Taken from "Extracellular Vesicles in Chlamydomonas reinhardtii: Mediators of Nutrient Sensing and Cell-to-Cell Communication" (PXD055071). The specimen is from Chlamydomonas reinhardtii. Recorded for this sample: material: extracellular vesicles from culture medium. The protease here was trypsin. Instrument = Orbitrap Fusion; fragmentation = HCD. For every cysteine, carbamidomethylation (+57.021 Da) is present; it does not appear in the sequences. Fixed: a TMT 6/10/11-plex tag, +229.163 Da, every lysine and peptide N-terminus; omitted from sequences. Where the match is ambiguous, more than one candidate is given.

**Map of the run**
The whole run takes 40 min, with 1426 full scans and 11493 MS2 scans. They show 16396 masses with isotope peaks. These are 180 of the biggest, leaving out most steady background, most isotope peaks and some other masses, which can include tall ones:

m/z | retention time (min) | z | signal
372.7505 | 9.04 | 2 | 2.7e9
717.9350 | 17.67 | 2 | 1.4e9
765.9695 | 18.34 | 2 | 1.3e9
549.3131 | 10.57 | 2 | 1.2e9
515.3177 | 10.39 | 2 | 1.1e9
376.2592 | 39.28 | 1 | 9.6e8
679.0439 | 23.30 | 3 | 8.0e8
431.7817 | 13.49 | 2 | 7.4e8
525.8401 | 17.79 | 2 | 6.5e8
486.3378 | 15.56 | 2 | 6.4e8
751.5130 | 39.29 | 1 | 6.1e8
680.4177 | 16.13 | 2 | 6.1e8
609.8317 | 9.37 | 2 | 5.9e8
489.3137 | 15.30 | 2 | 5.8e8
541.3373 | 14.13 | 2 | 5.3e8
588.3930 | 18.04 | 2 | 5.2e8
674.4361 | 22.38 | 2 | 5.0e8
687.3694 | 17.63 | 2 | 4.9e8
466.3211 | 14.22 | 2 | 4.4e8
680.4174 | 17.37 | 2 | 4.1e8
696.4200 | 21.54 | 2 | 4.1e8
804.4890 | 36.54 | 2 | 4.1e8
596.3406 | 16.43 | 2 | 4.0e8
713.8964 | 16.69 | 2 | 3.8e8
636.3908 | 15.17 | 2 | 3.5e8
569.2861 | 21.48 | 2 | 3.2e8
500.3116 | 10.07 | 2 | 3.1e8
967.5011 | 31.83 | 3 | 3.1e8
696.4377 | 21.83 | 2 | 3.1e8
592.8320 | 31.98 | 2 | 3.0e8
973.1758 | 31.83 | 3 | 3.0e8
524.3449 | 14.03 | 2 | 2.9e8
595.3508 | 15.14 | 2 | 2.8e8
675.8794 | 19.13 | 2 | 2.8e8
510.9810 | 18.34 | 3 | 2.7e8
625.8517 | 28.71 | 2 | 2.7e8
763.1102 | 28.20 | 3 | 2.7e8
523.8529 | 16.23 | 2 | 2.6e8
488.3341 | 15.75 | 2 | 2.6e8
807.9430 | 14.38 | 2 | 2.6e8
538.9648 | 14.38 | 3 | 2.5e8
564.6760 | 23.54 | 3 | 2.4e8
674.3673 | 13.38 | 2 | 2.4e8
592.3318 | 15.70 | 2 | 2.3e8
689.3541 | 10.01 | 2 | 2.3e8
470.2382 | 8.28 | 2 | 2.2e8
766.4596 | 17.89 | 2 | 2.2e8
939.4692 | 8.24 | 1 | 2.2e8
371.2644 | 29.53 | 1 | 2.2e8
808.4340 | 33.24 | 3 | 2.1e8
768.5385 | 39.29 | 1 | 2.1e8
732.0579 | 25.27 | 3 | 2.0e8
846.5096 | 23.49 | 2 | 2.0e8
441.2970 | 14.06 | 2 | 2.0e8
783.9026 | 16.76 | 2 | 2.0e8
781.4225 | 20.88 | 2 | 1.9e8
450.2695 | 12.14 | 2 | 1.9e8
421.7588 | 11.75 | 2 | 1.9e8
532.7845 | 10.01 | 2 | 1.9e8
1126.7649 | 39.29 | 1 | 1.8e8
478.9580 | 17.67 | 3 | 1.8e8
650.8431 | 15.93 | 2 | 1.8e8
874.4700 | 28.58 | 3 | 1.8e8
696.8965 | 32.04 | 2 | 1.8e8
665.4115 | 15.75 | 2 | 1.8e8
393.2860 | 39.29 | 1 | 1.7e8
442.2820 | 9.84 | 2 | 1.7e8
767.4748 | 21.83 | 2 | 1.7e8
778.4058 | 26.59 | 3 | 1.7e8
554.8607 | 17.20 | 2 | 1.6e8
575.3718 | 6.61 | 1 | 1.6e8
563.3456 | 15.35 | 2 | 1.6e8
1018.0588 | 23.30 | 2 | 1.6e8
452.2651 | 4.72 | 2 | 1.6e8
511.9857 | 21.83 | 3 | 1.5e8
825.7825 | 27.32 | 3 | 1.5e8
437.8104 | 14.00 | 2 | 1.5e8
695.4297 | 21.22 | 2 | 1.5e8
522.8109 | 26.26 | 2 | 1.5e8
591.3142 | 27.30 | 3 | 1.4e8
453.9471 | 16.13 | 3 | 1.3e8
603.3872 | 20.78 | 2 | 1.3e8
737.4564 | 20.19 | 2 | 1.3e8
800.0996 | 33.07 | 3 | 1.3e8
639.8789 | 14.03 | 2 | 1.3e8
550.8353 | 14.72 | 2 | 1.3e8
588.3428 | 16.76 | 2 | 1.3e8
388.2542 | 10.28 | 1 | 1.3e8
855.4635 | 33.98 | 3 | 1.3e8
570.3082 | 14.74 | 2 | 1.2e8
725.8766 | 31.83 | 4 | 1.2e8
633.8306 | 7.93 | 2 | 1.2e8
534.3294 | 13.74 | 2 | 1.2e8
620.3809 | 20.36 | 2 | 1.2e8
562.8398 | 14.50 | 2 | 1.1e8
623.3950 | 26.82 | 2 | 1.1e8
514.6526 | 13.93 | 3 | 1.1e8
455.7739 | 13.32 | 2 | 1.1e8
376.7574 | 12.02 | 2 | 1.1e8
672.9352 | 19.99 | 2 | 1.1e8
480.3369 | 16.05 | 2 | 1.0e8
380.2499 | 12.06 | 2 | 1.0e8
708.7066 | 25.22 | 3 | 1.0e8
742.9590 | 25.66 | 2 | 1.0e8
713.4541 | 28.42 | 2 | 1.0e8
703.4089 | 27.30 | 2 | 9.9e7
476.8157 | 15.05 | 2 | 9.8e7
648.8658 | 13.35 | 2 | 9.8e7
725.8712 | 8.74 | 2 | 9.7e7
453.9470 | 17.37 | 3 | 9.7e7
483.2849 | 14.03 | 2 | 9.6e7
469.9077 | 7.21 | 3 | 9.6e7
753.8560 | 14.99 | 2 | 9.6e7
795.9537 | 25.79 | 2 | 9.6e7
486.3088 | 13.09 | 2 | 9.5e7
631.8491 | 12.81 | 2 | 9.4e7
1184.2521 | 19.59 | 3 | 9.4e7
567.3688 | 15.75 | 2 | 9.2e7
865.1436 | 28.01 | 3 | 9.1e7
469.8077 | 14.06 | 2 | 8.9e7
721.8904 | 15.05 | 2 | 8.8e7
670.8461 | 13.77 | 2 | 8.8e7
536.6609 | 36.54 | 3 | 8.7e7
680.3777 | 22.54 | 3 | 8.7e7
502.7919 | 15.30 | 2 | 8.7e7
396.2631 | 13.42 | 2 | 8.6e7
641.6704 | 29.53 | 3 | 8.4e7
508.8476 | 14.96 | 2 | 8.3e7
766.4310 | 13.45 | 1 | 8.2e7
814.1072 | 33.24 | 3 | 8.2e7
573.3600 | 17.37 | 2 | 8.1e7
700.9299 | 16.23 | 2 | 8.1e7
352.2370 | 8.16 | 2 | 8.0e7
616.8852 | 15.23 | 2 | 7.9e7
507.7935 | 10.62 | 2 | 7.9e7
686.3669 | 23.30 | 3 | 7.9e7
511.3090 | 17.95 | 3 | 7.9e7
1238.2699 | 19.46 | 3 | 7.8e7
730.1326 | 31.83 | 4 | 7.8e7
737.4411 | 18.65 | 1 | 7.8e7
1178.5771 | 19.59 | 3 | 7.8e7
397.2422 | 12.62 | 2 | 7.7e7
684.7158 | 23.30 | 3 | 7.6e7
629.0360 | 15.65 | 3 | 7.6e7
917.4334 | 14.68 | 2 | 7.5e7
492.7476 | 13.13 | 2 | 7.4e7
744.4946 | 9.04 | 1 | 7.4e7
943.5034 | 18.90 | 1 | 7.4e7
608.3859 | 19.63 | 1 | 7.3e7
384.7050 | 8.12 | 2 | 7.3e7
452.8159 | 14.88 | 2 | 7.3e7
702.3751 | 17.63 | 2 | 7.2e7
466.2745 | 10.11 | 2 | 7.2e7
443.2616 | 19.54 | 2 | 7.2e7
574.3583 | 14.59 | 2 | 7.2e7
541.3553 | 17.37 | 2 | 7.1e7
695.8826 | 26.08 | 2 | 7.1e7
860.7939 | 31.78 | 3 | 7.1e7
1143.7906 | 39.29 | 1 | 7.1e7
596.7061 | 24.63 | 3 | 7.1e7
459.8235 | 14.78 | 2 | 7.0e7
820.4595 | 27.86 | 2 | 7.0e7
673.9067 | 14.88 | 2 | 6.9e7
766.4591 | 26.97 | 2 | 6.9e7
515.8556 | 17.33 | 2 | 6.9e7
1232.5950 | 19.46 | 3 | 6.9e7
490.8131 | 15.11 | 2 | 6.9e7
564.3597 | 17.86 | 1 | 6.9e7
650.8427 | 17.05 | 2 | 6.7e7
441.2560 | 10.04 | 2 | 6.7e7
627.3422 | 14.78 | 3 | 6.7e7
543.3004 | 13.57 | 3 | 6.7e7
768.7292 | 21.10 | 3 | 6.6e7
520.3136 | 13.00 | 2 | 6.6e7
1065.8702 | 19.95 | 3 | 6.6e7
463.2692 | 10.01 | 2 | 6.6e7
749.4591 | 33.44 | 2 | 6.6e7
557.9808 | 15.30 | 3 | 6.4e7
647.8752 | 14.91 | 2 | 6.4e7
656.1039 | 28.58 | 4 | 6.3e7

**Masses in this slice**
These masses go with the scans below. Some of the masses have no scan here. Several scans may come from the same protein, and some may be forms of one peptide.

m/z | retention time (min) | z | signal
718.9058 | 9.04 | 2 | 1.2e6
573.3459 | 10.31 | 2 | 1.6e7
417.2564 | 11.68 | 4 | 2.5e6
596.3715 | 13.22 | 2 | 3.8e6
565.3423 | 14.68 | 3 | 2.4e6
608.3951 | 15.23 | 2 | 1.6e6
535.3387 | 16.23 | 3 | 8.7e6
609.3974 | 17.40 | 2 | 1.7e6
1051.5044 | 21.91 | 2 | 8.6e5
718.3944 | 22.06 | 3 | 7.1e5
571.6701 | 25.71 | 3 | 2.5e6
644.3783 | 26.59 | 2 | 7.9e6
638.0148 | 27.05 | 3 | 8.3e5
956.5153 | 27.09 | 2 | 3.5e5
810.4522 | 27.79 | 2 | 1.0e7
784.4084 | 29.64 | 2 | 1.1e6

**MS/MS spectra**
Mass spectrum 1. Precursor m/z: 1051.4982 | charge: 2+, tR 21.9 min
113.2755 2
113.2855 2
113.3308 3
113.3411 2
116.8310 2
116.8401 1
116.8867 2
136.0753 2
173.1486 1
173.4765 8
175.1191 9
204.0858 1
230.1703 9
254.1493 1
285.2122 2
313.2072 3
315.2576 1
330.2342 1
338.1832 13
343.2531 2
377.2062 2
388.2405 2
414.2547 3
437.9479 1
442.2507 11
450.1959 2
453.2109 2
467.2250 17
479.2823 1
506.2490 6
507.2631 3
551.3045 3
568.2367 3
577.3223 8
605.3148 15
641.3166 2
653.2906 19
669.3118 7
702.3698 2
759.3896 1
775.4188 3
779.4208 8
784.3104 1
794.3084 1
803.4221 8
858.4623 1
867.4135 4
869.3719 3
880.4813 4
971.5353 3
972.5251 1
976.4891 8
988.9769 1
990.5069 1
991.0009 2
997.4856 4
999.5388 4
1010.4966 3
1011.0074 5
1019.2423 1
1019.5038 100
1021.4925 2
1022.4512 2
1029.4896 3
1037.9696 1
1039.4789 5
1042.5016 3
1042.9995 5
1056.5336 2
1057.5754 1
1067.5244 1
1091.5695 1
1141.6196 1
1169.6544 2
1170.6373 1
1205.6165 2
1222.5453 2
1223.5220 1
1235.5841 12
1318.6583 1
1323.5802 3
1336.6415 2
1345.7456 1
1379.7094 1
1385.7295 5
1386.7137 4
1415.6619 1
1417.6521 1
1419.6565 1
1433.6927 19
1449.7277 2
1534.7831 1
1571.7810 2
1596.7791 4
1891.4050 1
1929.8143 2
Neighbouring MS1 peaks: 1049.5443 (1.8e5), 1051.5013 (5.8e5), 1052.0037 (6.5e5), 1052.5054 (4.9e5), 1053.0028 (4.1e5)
Candidate: M(+15.99)EYPTPVGITDADYER
ID confidence: highly likely, 95%
Interpreted peaks:
175.1191 y1
467.2250 y3
653.2906 y5
869.3719 y7
1039.4789 y9
1235.5841 y11
1336.6415 y12
1433.6927 y13
377.2062 b1
506.2490 b2
669.3118 b3
867.4135 b5
1449.7277 b11
450.1959 y3-NH3
1022.4512 y9-NH3
442.2507 b2-CH4SO
605.3148 b3-CH4SO
702.3698 b4-CH4SO
999.5388 b7-CH4SO
1571.7810 b13-CH4SO
641.3166 a3
1019.5038 precursor-CH4SO++
1042.5016 precursor-H2O++
254.1493 int(PVG)
136.0753 Y immonium
230.1703 intact tag
1042.9995 precursor-H2O++ iso1

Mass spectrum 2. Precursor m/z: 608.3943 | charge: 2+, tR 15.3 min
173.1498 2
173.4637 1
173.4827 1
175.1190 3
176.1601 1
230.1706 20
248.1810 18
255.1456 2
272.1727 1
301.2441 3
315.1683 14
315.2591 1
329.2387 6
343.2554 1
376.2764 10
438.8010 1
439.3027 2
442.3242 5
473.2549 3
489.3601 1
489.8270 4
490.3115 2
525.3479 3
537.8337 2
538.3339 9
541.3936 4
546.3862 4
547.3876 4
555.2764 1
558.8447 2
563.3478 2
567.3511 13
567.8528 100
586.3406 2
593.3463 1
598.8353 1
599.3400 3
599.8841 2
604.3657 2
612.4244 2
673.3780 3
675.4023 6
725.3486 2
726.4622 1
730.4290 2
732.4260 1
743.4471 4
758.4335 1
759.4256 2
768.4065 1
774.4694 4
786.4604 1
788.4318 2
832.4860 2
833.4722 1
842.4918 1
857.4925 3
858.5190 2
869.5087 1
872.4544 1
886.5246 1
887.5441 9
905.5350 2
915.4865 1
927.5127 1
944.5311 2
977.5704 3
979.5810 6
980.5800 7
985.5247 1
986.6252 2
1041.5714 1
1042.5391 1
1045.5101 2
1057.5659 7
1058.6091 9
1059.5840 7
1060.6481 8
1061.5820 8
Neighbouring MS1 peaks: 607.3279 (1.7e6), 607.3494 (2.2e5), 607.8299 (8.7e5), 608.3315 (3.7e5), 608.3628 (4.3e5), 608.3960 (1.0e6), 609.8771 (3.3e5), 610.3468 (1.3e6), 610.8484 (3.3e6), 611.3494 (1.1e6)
Candidate: VLVANNK
ID confidence: highly likely, 90%
Interpreted peaks:
376.2764 y1
490.3115 y2
604.3657 y3
675.4023 y4
774.4694 y5
887.5441 y6
329.2387 b1
442.3242 b2
541.3936 b3
612.4244 b4
726.4622 b5
301.2441 a1
599.8841 precursor-NH3++
230.1706 intact tag

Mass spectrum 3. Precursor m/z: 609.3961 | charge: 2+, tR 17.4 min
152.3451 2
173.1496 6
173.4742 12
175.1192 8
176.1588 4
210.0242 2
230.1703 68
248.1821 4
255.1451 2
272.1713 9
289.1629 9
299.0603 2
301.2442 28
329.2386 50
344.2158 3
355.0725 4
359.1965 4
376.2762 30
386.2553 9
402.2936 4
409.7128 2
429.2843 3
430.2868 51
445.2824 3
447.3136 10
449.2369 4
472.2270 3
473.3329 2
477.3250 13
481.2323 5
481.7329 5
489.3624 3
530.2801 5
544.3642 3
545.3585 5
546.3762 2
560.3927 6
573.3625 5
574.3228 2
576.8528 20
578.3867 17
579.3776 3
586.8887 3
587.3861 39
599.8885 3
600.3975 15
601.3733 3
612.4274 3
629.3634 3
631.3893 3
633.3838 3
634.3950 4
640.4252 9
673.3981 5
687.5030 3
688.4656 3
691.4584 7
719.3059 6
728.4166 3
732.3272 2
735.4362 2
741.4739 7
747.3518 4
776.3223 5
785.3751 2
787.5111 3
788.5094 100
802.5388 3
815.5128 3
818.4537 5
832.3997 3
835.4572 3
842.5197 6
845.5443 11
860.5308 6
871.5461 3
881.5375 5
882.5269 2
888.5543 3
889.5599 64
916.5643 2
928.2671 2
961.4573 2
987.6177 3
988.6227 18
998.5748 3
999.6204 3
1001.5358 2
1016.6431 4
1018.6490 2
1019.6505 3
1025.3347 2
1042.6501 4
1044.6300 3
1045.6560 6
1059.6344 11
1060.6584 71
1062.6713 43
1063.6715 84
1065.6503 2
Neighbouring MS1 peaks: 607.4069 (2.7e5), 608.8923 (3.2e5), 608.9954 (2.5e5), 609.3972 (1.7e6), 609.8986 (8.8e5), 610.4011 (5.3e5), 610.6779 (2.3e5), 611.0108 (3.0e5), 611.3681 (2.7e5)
Candidate: VTPLTTK
ID confidence: more likely than not, 80%
Interpreted peaks:
376.2762 y1
477.3250 y2
691.4584 y4
788.5094 y5
889.5599 y6
445.2824 y6++
329.2386 b1
430.2868 b2
640.4252 b4
741.4739 b5
842.5197 b6
871.5461 y6-H2O
301.2442 a1
402.2936 a2
612.4274 a4
600.3975 precursor-H2O++
230.1703 intact tag

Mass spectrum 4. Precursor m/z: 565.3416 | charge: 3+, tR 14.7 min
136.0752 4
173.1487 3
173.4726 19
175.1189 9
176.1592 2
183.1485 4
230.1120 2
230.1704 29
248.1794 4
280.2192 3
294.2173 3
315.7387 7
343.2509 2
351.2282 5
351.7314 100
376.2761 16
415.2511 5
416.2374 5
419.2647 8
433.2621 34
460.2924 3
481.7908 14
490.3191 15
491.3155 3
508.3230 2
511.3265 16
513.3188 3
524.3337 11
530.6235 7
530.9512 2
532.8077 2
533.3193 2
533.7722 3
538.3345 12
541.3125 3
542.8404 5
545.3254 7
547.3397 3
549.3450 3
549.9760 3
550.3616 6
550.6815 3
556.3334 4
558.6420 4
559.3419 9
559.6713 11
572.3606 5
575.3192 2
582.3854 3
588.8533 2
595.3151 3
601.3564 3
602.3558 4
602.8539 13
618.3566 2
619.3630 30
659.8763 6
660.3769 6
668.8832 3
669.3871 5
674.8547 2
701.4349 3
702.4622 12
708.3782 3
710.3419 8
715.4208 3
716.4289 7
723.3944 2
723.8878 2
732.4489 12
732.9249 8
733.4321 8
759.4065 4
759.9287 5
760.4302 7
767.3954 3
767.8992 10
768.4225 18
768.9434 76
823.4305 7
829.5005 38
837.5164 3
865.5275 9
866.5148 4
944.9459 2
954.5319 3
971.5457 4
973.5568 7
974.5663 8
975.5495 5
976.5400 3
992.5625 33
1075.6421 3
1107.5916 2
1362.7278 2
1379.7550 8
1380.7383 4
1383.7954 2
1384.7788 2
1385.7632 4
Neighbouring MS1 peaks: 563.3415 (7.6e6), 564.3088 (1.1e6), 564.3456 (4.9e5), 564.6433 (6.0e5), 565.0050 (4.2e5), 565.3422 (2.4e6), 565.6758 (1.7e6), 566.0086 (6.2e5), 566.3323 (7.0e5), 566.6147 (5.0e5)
Candidate: KDYPIENK
ID confidence: almost certain, 99%
Interpreted peaks:
376.2761 y1
490.3191 y2
619.3630 y3
732.4489 y4
829.5005 y5
415.2511 y5++
992.5625 y6
1107.5916 y7
294.2173 b1++
702.4622 b2
351.7314 b2++
865.5275 b3
433.2621 b3++
481.7908 b4++
538.3345 b5++
602.8539 b6++
659.8763 b7++
601.3564 y3-H2O
715.4208 y4-NH3
837.5164 a3
559.3419 precursor-H2O+++
559.6713 precursor-NH3+++
136.0752 Y immonium
230.1704 intact tag
660.3769 b7++ iso1

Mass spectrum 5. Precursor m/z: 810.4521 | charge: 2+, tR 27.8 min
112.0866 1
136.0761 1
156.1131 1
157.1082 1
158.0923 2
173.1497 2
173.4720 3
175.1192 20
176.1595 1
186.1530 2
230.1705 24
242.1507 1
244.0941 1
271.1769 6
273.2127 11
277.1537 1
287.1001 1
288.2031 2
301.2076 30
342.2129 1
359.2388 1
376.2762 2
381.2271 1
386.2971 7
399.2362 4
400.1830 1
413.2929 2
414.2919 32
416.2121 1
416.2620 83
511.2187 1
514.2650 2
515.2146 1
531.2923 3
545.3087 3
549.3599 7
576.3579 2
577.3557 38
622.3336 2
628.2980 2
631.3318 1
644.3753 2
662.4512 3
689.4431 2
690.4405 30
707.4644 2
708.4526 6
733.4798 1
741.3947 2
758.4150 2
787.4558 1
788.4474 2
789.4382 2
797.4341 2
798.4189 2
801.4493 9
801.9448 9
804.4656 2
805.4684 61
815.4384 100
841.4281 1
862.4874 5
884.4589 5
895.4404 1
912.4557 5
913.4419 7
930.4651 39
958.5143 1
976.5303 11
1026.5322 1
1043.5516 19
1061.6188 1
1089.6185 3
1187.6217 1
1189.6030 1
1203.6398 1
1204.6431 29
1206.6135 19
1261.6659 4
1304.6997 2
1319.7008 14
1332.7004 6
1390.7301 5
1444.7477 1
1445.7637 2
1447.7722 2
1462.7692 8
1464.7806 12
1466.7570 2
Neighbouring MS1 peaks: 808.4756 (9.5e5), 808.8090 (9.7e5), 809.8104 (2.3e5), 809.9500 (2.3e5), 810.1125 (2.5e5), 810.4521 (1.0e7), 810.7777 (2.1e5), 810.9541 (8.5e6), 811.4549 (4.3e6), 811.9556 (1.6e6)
Candidate: ALYLN(+0.98)GNLDGALR
ID confidence: almost certain, 99%
Interpreted peaks:
175.1192 y1
288.2031 y2
359.2388 y3
416.2620 y4
531.2923 y5
644.3753 y6
758.4150 y7
815.4384 y8
930.4651 y9
1043.5516 y10
1206.6135 y11
1319.7008 y12
301.2076 b1
414.2919 b2
577.3557 b3
690.4405 b4
805.4684 b5
862.4874 b6
976.5303 b7
1089.6185 b8
1204.6431 b9
1261.6659 b10
1332.7004 b11
157.1082 y1-H2O
158.0923 y1-NH3
271.1769 y2-NH3
342.2129 y3-NH3
399.2362 y4-NH3
514.2650 y5-NH3
741.3947 y7-NH3
797.4341 y8-H2O
798.4189 y8-NH3
912.4557 y9-H2O
913.4419 y9-NH3
1026.5322 y10-NH3
787.4558 b5-H2O
788.4474 b5-NH3
958.5143 b7-H2O
1187.6217 b9-NH3
273.2127 a1
386.2971 a2
549.3599 a3
1061.6188 a8
1304.6997 a11
801.4493 precursor-H2O++
801.9448 precursor-NH3++
242.1507 int(GAL)
244.0941 int(DGA)
277.1537 int(LY)
287.1001 int(N(+0.98)GN)
400.1830 int(LN(+0.98)GN)
112.0866 R-NH3 immonium
136.0761 Y immonium
230.1705 intact tag

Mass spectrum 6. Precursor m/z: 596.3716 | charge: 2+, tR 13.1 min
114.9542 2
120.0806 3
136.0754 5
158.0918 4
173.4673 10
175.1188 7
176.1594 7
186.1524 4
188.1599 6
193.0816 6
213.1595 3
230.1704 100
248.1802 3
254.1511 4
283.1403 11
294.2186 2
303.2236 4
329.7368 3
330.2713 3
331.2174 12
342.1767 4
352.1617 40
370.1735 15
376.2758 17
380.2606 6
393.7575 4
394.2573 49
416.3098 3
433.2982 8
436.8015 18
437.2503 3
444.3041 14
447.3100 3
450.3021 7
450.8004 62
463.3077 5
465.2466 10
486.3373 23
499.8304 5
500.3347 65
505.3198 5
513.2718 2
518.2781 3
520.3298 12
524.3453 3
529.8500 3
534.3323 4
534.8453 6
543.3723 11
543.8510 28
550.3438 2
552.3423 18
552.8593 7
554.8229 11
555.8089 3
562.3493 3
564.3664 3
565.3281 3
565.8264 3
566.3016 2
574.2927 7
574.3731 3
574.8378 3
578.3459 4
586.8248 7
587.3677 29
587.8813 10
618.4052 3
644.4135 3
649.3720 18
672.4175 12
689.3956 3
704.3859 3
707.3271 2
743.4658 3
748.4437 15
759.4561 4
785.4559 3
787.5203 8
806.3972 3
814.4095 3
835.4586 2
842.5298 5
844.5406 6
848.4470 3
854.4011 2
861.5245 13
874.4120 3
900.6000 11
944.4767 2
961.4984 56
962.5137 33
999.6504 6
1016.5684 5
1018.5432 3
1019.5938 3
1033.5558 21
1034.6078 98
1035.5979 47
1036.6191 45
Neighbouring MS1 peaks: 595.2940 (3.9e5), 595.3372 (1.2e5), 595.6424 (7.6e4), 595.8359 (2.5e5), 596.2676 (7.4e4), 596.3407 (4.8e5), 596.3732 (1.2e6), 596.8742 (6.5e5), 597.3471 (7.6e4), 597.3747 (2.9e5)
Candidate: TLVESGK
ID confidence: more likely than not, 75%
Interpreted peaks:
376.2758 y1
433.2982 y2
520.3298 y3
649.3720 y4
748.4437 y5
861.5245 y6
331.2174 b1
444.3041 b2
543.3723 b3
672.4175 b4
759.4561 b5
303.2236 a1
416.3098 a2
587.3677 precursor-H2O++
230.1704 intact tag

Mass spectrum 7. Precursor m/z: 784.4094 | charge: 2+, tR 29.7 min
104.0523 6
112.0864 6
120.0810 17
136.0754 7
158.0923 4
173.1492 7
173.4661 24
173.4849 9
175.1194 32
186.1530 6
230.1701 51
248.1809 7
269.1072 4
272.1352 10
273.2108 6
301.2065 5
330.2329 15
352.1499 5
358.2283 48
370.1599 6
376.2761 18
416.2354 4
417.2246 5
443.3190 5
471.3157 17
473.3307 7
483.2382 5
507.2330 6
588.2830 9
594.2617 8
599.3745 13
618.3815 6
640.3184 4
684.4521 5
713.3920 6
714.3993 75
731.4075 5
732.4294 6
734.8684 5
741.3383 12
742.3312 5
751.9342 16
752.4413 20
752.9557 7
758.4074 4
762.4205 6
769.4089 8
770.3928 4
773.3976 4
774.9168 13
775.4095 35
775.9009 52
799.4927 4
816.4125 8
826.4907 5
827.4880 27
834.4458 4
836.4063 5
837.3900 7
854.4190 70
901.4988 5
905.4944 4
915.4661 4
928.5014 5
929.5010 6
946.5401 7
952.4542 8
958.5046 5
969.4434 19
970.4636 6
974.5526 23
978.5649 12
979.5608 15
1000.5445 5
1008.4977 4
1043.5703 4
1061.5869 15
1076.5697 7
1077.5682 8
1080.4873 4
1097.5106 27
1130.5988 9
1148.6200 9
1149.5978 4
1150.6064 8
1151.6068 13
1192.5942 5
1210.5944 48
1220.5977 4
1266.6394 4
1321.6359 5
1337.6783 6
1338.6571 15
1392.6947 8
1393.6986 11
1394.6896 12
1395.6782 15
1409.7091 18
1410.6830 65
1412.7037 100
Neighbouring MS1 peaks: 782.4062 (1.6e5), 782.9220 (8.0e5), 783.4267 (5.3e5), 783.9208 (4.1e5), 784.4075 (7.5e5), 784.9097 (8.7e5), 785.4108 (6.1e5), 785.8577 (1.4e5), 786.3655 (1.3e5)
Candidate: QLQDLFSSMNR
ID confidence: almost certain, 99%
Interpreted peaks:
175.1194 y1
507.2330 y4
594.2617 y5
741.3383 y6
854.4190 y7
969.4434 y8
1097.5106 y9
1210.5944 y10
358.2283 b1
471.3157 b2
599.3745 b3
714.3993 b4
827.4880 b5
974.5526 b6
1061.5869 b7
1148.6200 b8
1393.6986 b10
158.0923 y1-NH3
272.1352 y2-NH3
836.4063 y7-H2O
837.3900 y7-NH3
1080.4873 y9-NH3
1192.5942 y10-H2O
1043.5703 b7-H2O
1130.5988 b8-H2O
330.2329 a1
443.3190 a2
799.4927 a5
775.4095 precursor-H2O++
775.9009 precursor-NH3++
104.0523 M immonium
112.0864 R-NH3 immonium
120.0810 F immonium
230.1701 intact tag

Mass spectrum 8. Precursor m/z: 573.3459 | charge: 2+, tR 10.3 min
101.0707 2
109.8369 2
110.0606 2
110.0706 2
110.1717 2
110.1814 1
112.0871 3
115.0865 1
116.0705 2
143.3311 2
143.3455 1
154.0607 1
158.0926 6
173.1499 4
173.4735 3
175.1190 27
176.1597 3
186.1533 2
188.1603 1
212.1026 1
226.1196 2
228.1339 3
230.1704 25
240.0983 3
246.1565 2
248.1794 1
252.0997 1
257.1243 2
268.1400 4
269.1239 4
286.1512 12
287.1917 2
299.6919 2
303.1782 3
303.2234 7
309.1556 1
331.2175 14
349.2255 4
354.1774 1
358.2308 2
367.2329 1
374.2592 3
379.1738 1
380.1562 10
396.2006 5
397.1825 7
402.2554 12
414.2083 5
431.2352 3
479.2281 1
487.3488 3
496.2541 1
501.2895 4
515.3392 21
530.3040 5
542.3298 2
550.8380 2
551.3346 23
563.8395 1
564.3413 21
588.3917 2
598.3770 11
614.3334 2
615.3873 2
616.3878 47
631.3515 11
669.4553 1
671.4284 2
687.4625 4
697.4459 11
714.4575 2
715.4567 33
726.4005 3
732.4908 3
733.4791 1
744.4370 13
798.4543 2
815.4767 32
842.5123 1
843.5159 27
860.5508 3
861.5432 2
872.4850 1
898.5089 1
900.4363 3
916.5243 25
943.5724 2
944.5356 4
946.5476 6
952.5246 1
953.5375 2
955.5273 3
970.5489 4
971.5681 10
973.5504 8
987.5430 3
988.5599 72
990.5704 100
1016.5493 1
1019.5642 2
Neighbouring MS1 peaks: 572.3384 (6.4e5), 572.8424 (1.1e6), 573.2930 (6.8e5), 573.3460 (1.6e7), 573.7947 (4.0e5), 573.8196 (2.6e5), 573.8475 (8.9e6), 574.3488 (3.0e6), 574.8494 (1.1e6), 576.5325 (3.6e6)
Candidate: TALTVQQR
ID confidence: almost certain, 99%
Interpreted peaks:
175.1190 y1
303.1782 y2
431.2352 y3
530.3040 y4
631.3515 y5
744.4370 y6
815.4767 y7
331.2175 b1
402.2554 b2
515.3392 b3
616.3878 b4
715.4567 b5
843.5159 b6
971.5681 b7
158.0926 y1-NH3
286.1512 y2-NH3
414.2083 y3-NH3
614.3334 y5-NH3
798.4543 y7-NH3
598.3770 b4-H2O
697.4459 b5-H2O
303.2234 a1
374.2592 a2
487.3488 a3
588.3917 a4
687.4625 a5
943.5724 a7
564.3413 precursor-H2O++
228.1339 int(VQ)
257.1243 int(QQ)
101.0707 Q immonium
112.0871 R-NH3 immonium
230.1704 intact tag

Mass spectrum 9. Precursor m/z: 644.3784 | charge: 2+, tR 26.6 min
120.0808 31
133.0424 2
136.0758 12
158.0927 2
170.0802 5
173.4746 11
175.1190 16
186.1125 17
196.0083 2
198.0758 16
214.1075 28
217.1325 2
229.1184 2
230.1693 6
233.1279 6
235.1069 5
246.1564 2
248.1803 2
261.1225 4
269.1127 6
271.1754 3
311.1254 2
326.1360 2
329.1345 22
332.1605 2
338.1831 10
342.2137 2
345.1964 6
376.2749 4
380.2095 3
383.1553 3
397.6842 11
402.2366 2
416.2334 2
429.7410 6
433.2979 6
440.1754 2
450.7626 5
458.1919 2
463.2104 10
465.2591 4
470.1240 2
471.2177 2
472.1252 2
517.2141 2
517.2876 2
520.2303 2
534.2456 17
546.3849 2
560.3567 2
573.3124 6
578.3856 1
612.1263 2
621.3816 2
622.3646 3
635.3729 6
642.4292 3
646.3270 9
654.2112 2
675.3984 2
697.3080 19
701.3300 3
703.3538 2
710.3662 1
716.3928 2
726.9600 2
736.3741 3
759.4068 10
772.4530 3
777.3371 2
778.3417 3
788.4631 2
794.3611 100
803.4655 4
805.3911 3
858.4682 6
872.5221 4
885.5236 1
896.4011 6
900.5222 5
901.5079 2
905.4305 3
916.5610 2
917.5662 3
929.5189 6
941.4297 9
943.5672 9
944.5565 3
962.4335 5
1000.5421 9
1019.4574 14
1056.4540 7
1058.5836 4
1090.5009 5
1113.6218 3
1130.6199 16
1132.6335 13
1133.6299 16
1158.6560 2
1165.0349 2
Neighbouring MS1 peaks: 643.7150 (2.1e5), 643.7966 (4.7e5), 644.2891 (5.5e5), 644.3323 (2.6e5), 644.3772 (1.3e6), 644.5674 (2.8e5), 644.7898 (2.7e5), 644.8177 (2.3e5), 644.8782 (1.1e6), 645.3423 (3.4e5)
Candidate: DATELVAALR
ID confidence: highly likely, 90%
Interpreted peaks:
175.1190 y1
642.4292 y6
872.5221 y8
943.5672 y9
345.1964 b1
416.2334 b2
517.2876 b3
646.3270 b4
759.4068 b5
858.4682 b6
929.5189 b7
1000.5421 b8
1113.6218 b9
158.0927 y1-NH3
271.1754 y2-NH3
342.2137 y3-NH3
635.3729 precursor-H2O++
230.1693 intact tag

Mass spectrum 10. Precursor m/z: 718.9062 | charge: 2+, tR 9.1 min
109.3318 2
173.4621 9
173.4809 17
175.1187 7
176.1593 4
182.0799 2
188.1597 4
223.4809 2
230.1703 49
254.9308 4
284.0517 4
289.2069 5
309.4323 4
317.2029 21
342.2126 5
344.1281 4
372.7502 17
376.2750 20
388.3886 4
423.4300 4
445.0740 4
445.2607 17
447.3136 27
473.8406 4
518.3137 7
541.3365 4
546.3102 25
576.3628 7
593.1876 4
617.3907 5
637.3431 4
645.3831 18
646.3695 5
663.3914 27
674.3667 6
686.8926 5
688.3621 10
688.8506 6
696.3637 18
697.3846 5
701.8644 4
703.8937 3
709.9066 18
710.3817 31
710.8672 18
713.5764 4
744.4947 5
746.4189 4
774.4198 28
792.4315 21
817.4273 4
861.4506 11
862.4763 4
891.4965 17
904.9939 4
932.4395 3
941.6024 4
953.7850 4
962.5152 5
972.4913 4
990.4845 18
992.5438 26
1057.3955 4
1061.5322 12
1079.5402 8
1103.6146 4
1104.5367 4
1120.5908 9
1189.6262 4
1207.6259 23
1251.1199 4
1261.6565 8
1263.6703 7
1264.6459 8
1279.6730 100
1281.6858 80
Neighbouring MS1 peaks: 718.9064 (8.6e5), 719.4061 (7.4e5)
Candidate: SQTVESEAK
ID confidence: almost certain, 99%
Interpreted peaks:
376.2750 y1
447.3136 y2
576.3628 y3
663.3914 y4
792.4315 y5
891.4965 y6
992.5438 y7
1120.5908 y8
317.2029 b1
445.2607 b2
546.3102 b3
645.3831 b4
774.4198 b5
861.4506 b6
990.4845 b7
1061.5322 b8
646.3695 y4-NH3
972.4913 b7-H2O
289.2069 a1
518.3137 a3
709.9066 precursor-H2O++
710.3817 precursor-NH3++
230.1703 intact tag

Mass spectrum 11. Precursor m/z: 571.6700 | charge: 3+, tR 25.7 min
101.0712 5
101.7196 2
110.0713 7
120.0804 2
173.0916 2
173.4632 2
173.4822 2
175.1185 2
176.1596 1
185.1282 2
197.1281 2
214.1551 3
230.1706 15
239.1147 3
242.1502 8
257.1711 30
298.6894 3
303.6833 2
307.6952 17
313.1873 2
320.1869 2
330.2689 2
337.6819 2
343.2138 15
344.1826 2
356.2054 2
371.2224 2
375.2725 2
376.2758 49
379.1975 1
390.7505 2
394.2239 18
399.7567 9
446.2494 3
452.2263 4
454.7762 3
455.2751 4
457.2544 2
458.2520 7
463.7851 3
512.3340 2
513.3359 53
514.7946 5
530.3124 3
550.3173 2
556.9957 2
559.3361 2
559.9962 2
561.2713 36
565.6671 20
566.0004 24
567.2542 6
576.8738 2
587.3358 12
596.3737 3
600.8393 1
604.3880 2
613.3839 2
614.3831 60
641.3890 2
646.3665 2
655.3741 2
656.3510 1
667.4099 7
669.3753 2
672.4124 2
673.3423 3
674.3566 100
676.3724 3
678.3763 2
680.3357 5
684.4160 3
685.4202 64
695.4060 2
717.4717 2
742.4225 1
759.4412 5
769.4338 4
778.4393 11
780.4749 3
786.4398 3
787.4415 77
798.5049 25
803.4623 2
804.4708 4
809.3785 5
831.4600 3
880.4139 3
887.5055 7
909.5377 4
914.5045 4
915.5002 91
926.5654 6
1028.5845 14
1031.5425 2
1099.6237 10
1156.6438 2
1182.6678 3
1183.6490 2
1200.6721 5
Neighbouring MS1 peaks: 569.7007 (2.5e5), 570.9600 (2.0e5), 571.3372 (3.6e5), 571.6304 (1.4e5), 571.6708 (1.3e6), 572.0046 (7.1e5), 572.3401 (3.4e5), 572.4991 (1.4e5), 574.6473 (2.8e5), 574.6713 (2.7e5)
Candidate: SEDLLQIATHK
ID confidence: almost certain, 99%
Interpreted peaks:
376.2758 y1
513.3359 y2
257.1711 y2++
614.3831 y3
307.6952 y3++
685.4202 y4
343.2138 y4++
798.5049 y5
399.7567 y5++
926.5654 y6
463.7851 y6++
576.8738 y8++
446.2494 b2
561.2713 b3
674.3566 b4
787.4415 b5
915.5002 b6
1028.5845 b7
1099.6237 b8
1200.6721 b9
596.3737 y3-H2O
298.6894 y3-H2O++
667.4099 y4-H2O
390.7505 y5-H2O++
909.5377 y6-NH3
454.7762 y6-H2O++
455.2751 y6-NH3++
656.3510 b4-H2O
769.4338 b5-H2O
1182.6678 b9-H2O
1183.6490 b9-NH3
646.3665 a4
759.4412 a5
887.5055 a6
565.6671 precursor-H2O+++
566.0004 precursor-NH3+++
173.0916 int(AT)
185.1282 int(IA)
214.1551 int(LQ-CO)
239.1147 int(TH)
242.1502 int(LQ)
313.1873 int(QIA)
101.0712 Q immonium
110.0713 H immonium
230.1706 intact tag

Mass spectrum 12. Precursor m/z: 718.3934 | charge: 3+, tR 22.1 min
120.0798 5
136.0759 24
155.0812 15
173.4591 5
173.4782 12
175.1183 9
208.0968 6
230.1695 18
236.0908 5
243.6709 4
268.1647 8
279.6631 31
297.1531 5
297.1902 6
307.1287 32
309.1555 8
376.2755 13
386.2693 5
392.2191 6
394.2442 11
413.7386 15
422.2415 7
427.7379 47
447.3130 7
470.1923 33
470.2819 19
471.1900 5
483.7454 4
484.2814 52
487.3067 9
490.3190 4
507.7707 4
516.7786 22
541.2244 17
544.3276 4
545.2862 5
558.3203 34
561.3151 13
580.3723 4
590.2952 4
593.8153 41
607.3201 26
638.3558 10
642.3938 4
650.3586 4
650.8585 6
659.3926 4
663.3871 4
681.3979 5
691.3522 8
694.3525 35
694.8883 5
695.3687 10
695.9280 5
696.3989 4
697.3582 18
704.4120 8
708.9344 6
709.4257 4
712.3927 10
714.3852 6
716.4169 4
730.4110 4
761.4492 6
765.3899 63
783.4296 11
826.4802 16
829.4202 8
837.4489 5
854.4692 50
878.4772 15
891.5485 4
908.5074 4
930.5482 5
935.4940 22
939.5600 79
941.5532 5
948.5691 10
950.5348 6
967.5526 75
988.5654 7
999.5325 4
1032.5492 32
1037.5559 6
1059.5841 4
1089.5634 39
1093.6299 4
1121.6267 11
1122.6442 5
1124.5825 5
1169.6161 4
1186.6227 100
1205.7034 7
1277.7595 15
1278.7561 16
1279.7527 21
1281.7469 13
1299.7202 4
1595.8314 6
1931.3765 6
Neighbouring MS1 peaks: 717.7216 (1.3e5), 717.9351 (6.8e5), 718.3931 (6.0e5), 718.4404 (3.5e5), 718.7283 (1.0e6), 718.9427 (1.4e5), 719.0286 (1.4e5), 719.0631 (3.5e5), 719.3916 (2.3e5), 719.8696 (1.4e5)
Candidate: RGDPAGALPGPGLASPSFTR
ID confidence: almost certain, 99%
Interpreted peaks:
175.1183 y1
607.3201 y5
694.3525 y6
765.3899 y7
878.4772 y8
935.4940 y9
1032.5492 y10
516.7786 y10++
1089.5634 y11
545.2862 y11++
1186.6227 y12
593.8153 y12++
1299.7202 y13
650.3586 y13++
714.3852 y15++
386.2693 b1
558.3203 b3
279.6631 b3++
783.4296 b6
392.2191 b6++
854.4692 b7
427.7379 b7++
967.5526 b8
484.2814 b8++
1121.6267 b10
561.3151 b10++
638.3558 b12++
694.8883 b13++
730.4110 b14++
590.2952 y5-NH3
507.7707 y10-H2O++
837.4489 b7-NH3
950.5348 b8-NH3
939.5600 a8
1093.6299 a10
712.3927 precursor-H2O+++
155.0812 int(PG)
268.1647 int(LPG)
297.1531 int(PAGA)
309.1555 int(PGPG)
422.2415 int(PGPGL)
120.0798 F immonium
230.1695 intact tag
650.8585 y13++ iso1

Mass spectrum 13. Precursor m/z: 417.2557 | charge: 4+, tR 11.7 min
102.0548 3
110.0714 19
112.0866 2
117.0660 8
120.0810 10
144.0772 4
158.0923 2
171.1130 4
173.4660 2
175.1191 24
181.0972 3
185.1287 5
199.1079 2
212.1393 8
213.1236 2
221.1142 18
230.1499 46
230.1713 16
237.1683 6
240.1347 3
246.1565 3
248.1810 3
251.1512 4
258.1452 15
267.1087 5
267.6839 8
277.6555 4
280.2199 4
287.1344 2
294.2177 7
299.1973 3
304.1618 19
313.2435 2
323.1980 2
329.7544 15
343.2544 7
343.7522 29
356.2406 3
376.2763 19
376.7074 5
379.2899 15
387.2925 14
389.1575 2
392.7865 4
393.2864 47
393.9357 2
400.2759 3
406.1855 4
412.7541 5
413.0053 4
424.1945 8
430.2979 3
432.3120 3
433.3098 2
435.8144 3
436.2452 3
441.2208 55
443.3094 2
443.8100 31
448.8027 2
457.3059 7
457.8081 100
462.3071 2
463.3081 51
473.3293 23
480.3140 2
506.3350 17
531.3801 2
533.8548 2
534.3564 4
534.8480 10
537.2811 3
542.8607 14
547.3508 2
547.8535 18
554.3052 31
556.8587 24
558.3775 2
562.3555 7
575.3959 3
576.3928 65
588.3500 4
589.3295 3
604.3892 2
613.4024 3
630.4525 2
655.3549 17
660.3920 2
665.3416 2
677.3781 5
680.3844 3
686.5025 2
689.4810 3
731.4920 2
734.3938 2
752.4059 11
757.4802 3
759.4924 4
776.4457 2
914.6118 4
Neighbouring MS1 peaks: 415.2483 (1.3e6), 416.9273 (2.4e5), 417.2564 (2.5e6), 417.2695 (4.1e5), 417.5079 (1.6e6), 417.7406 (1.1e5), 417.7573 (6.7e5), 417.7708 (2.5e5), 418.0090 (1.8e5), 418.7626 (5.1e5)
Candidate: KVVEPTLHER
ID confidence: almost certain, 99%
Interpreted peaks:
175.1191 y1
304.1618 y2
441.2208 y3
221.1142 y3++
554.3052 y4
277.6555 y4++
655.3549 y5
752.4059 y6
376.7074 y6++
294.2177 b1++
686.5025 b2
343.7522 b2++
393.2864 b3++
914.6118 b4
457.8081 b4++
506.3350 b5++
556.8587 b6++
613.4024 b7++
158.0923 y1-NH3
287.1344 y2-NH3
424.1945 y3-NH3
537.2811 y4-NH3
734.3938 y6-H2O
448.8027 b4-H2O++
547.8535 b6-H2O++
604.3892 b7-H2O++
412.7541 precursor-H2O++++
413.0053 precursor-NH3++++
171.1130 int(PT-CO)
181.0972 int(PT-H2O)
199.1079 int(PT)
251.1512 int(LH)
267.1087 int(HE)
102.0548 E immonium
110.0714 H immonium
112.0866 R-NH3 immonium
230.1713 intact tag

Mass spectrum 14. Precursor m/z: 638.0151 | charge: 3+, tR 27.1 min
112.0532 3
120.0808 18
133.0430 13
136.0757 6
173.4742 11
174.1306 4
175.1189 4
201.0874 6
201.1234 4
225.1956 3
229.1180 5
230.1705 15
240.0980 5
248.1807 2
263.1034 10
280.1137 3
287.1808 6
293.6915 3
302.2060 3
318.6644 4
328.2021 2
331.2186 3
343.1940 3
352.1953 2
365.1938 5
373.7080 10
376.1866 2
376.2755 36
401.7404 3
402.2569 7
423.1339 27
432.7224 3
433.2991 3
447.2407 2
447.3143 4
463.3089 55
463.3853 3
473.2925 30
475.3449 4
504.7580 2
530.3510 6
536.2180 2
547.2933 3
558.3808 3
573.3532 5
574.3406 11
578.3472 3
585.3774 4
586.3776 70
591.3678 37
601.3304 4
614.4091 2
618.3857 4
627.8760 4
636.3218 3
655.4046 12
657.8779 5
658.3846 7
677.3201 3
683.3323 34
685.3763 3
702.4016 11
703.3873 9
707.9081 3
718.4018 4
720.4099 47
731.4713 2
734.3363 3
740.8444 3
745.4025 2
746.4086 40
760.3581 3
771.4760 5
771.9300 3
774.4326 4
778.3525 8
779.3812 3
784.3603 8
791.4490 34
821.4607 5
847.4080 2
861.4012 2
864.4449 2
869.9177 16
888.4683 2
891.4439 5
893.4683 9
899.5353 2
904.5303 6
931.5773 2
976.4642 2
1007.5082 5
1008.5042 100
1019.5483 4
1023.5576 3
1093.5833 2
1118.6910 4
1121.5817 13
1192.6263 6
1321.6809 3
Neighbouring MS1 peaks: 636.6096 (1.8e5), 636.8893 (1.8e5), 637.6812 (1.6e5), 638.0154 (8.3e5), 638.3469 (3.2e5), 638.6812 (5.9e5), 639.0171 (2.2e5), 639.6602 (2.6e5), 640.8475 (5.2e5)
Candidate: TAAICFDLAEQSK
ID confidence: almost certain, 99%
Interpreted peaks:
376.2755 y1
463.3089 y2
591.3678 y3
720.4099 y4
791.4490 y5
904.5303 y6
331.2186 b1
402.2569 b2
473.2925 b3
586.3776 b4
746.4086 b5
1008.5042 b7
1121.5817 b8
1192.6263 b9
573.3532 y3-H2O
574.3406 y3-NH3
287.1808 y3-H2O++
702.4016 y4-H2O
703.3873 y4-NH3
352.1953 y4-NH3++
558.3808 a4
201.0874 int(AE)
201.1234 int(DL-CO)
229.1180 int(DL)
263.1034 int(FD)
376.1866 int(FDL)
423.1339 int(CFD)
536.2180 int(ICFD)
120.0808 F immonium
133.0430 C(cam) immonium
230.1705 intact tag

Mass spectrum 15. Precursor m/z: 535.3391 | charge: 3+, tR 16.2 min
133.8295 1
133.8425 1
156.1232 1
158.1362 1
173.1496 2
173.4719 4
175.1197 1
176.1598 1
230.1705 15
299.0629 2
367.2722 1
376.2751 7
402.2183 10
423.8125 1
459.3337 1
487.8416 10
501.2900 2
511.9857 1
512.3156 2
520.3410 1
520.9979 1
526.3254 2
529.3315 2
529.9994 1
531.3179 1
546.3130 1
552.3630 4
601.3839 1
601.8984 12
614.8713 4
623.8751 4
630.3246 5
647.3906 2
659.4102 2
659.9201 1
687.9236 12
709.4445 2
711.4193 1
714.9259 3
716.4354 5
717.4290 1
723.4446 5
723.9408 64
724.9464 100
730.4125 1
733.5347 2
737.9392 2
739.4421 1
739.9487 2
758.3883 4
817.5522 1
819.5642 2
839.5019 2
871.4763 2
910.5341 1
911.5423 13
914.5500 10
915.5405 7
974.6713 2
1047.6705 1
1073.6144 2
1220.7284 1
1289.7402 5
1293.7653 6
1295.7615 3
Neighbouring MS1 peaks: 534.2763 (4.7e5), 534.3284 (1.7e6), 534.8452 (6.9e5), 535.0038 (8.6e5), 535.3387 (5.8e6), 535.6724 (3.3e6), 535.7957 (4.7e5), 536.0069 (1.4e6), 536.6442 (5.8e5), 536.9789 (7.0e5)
Candidate: GDVEGALKK
ID confidence: almost certain, 99%
Interpreted peaks:
376.2751 y1
733.5347 y2
367.2722 y2++
423.8125 y3++
459.3337 y4++
974.6713 y5
487.8416 y5++
552.3630 y6++
601.8984 y7++
659.4102 y8++
402.2183 b2
501.2900 b3
630.3246 b4
758.3883 b6
871.4763 b7
614.8713 b8++
529.3315 precursor-H2O+++
230.1705 intact tag

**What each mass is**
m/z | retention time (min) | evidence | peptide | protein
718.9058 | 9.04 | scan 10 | SQTVESEAK | T-complex protein 1 subunit alpha (A8IIP9)
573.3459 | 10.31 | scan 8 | TALTVQQR | Uncharacterized protein (A0A2K3DN83)
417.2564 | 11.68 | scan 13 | KVVEPTLHER | Uncharacterized protein (A0A2K3DN83)
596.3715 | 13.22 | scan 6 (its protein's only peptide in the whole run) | TLVESGK (uncertain) | 60S ribosomal protein L7a (A0A2K3D4Q4), if the peptide is right (rests on one peptide)
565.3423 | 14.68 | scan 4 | KDYPIENK | CRAL-TRIO domain-containing protein (A0A2K3D4I8)
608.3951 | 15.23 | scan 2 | VLVANNK | Uncharacterized protein (A0A2K3DN83)
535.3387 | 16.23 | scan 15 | GDVEGALKK | Uncharacterized protein (A0A2K3DN83)
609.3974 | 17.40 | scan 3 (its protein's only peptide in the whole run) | VTPLTTK (uncertain) | Uncharacterized protein (A8J4X1), if the peptide is right (rests on one peptide)
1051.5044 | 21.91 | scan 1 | M(+15.99)EYPTPVGITDADYER | 1,3-beta-glucan synthase (A0A2K3DYT3)
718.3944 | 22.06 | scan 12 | RGDPAGALPGPGLASPSFTR | CRAL-TRIO domain-containing protein (A0A2K3D4I8)
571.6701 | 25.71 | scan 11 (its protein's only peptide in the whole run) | SEDLLQIATHK | Uncharacterized protein (A0A2K3DJY1) (rests on one peptide)
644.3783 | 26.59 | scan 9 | DATELVAALR | T-complex protein 1 subunit alpha (A8IIP9)
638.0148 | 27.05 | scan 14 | TAAICFDLAEQSK | Uncharacterized protein (A0A2K3DN83)
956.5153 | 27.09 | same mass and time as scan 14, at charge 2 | TAAICFDLAEQSK | Uncharacterized protein (A0A2K3DN83)
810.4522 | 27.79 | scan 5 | ALYLN(+0.98)GNLDGALR | Uncharacterized protein (A0A2K3DN83)
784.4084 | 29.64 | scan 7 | QLQDLFSSMNR | Uncharacterized protein (A0A2K3DN83)

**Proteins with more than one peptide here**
- Scans 2, 5, 7, 8, 13, 14 and 15: 7 peptides of Uncharacterized protein (CHLRE_06g268800v5, A0A2K3DN83). These scans cover residues 278-288, 540-552, 611-617, 636-643, 649-658, 713-721 and 933-945 of its 1355 residues.
- Scans 4 and 12: 2 peptides of CRAL-TRIO domain-containing protein (CHLRE_12g527050v5, A0A2K3D4I8). These scans cover residues 19-26 and 303-322 of its 486 residues.
- Scans 9 and 10: 2 peptides of T-complex protein 1 subunit alpha (CHLRE_10g439100v5, A8IIP9). These scans cover residues 468-477 and 483-491 of its 551 residues.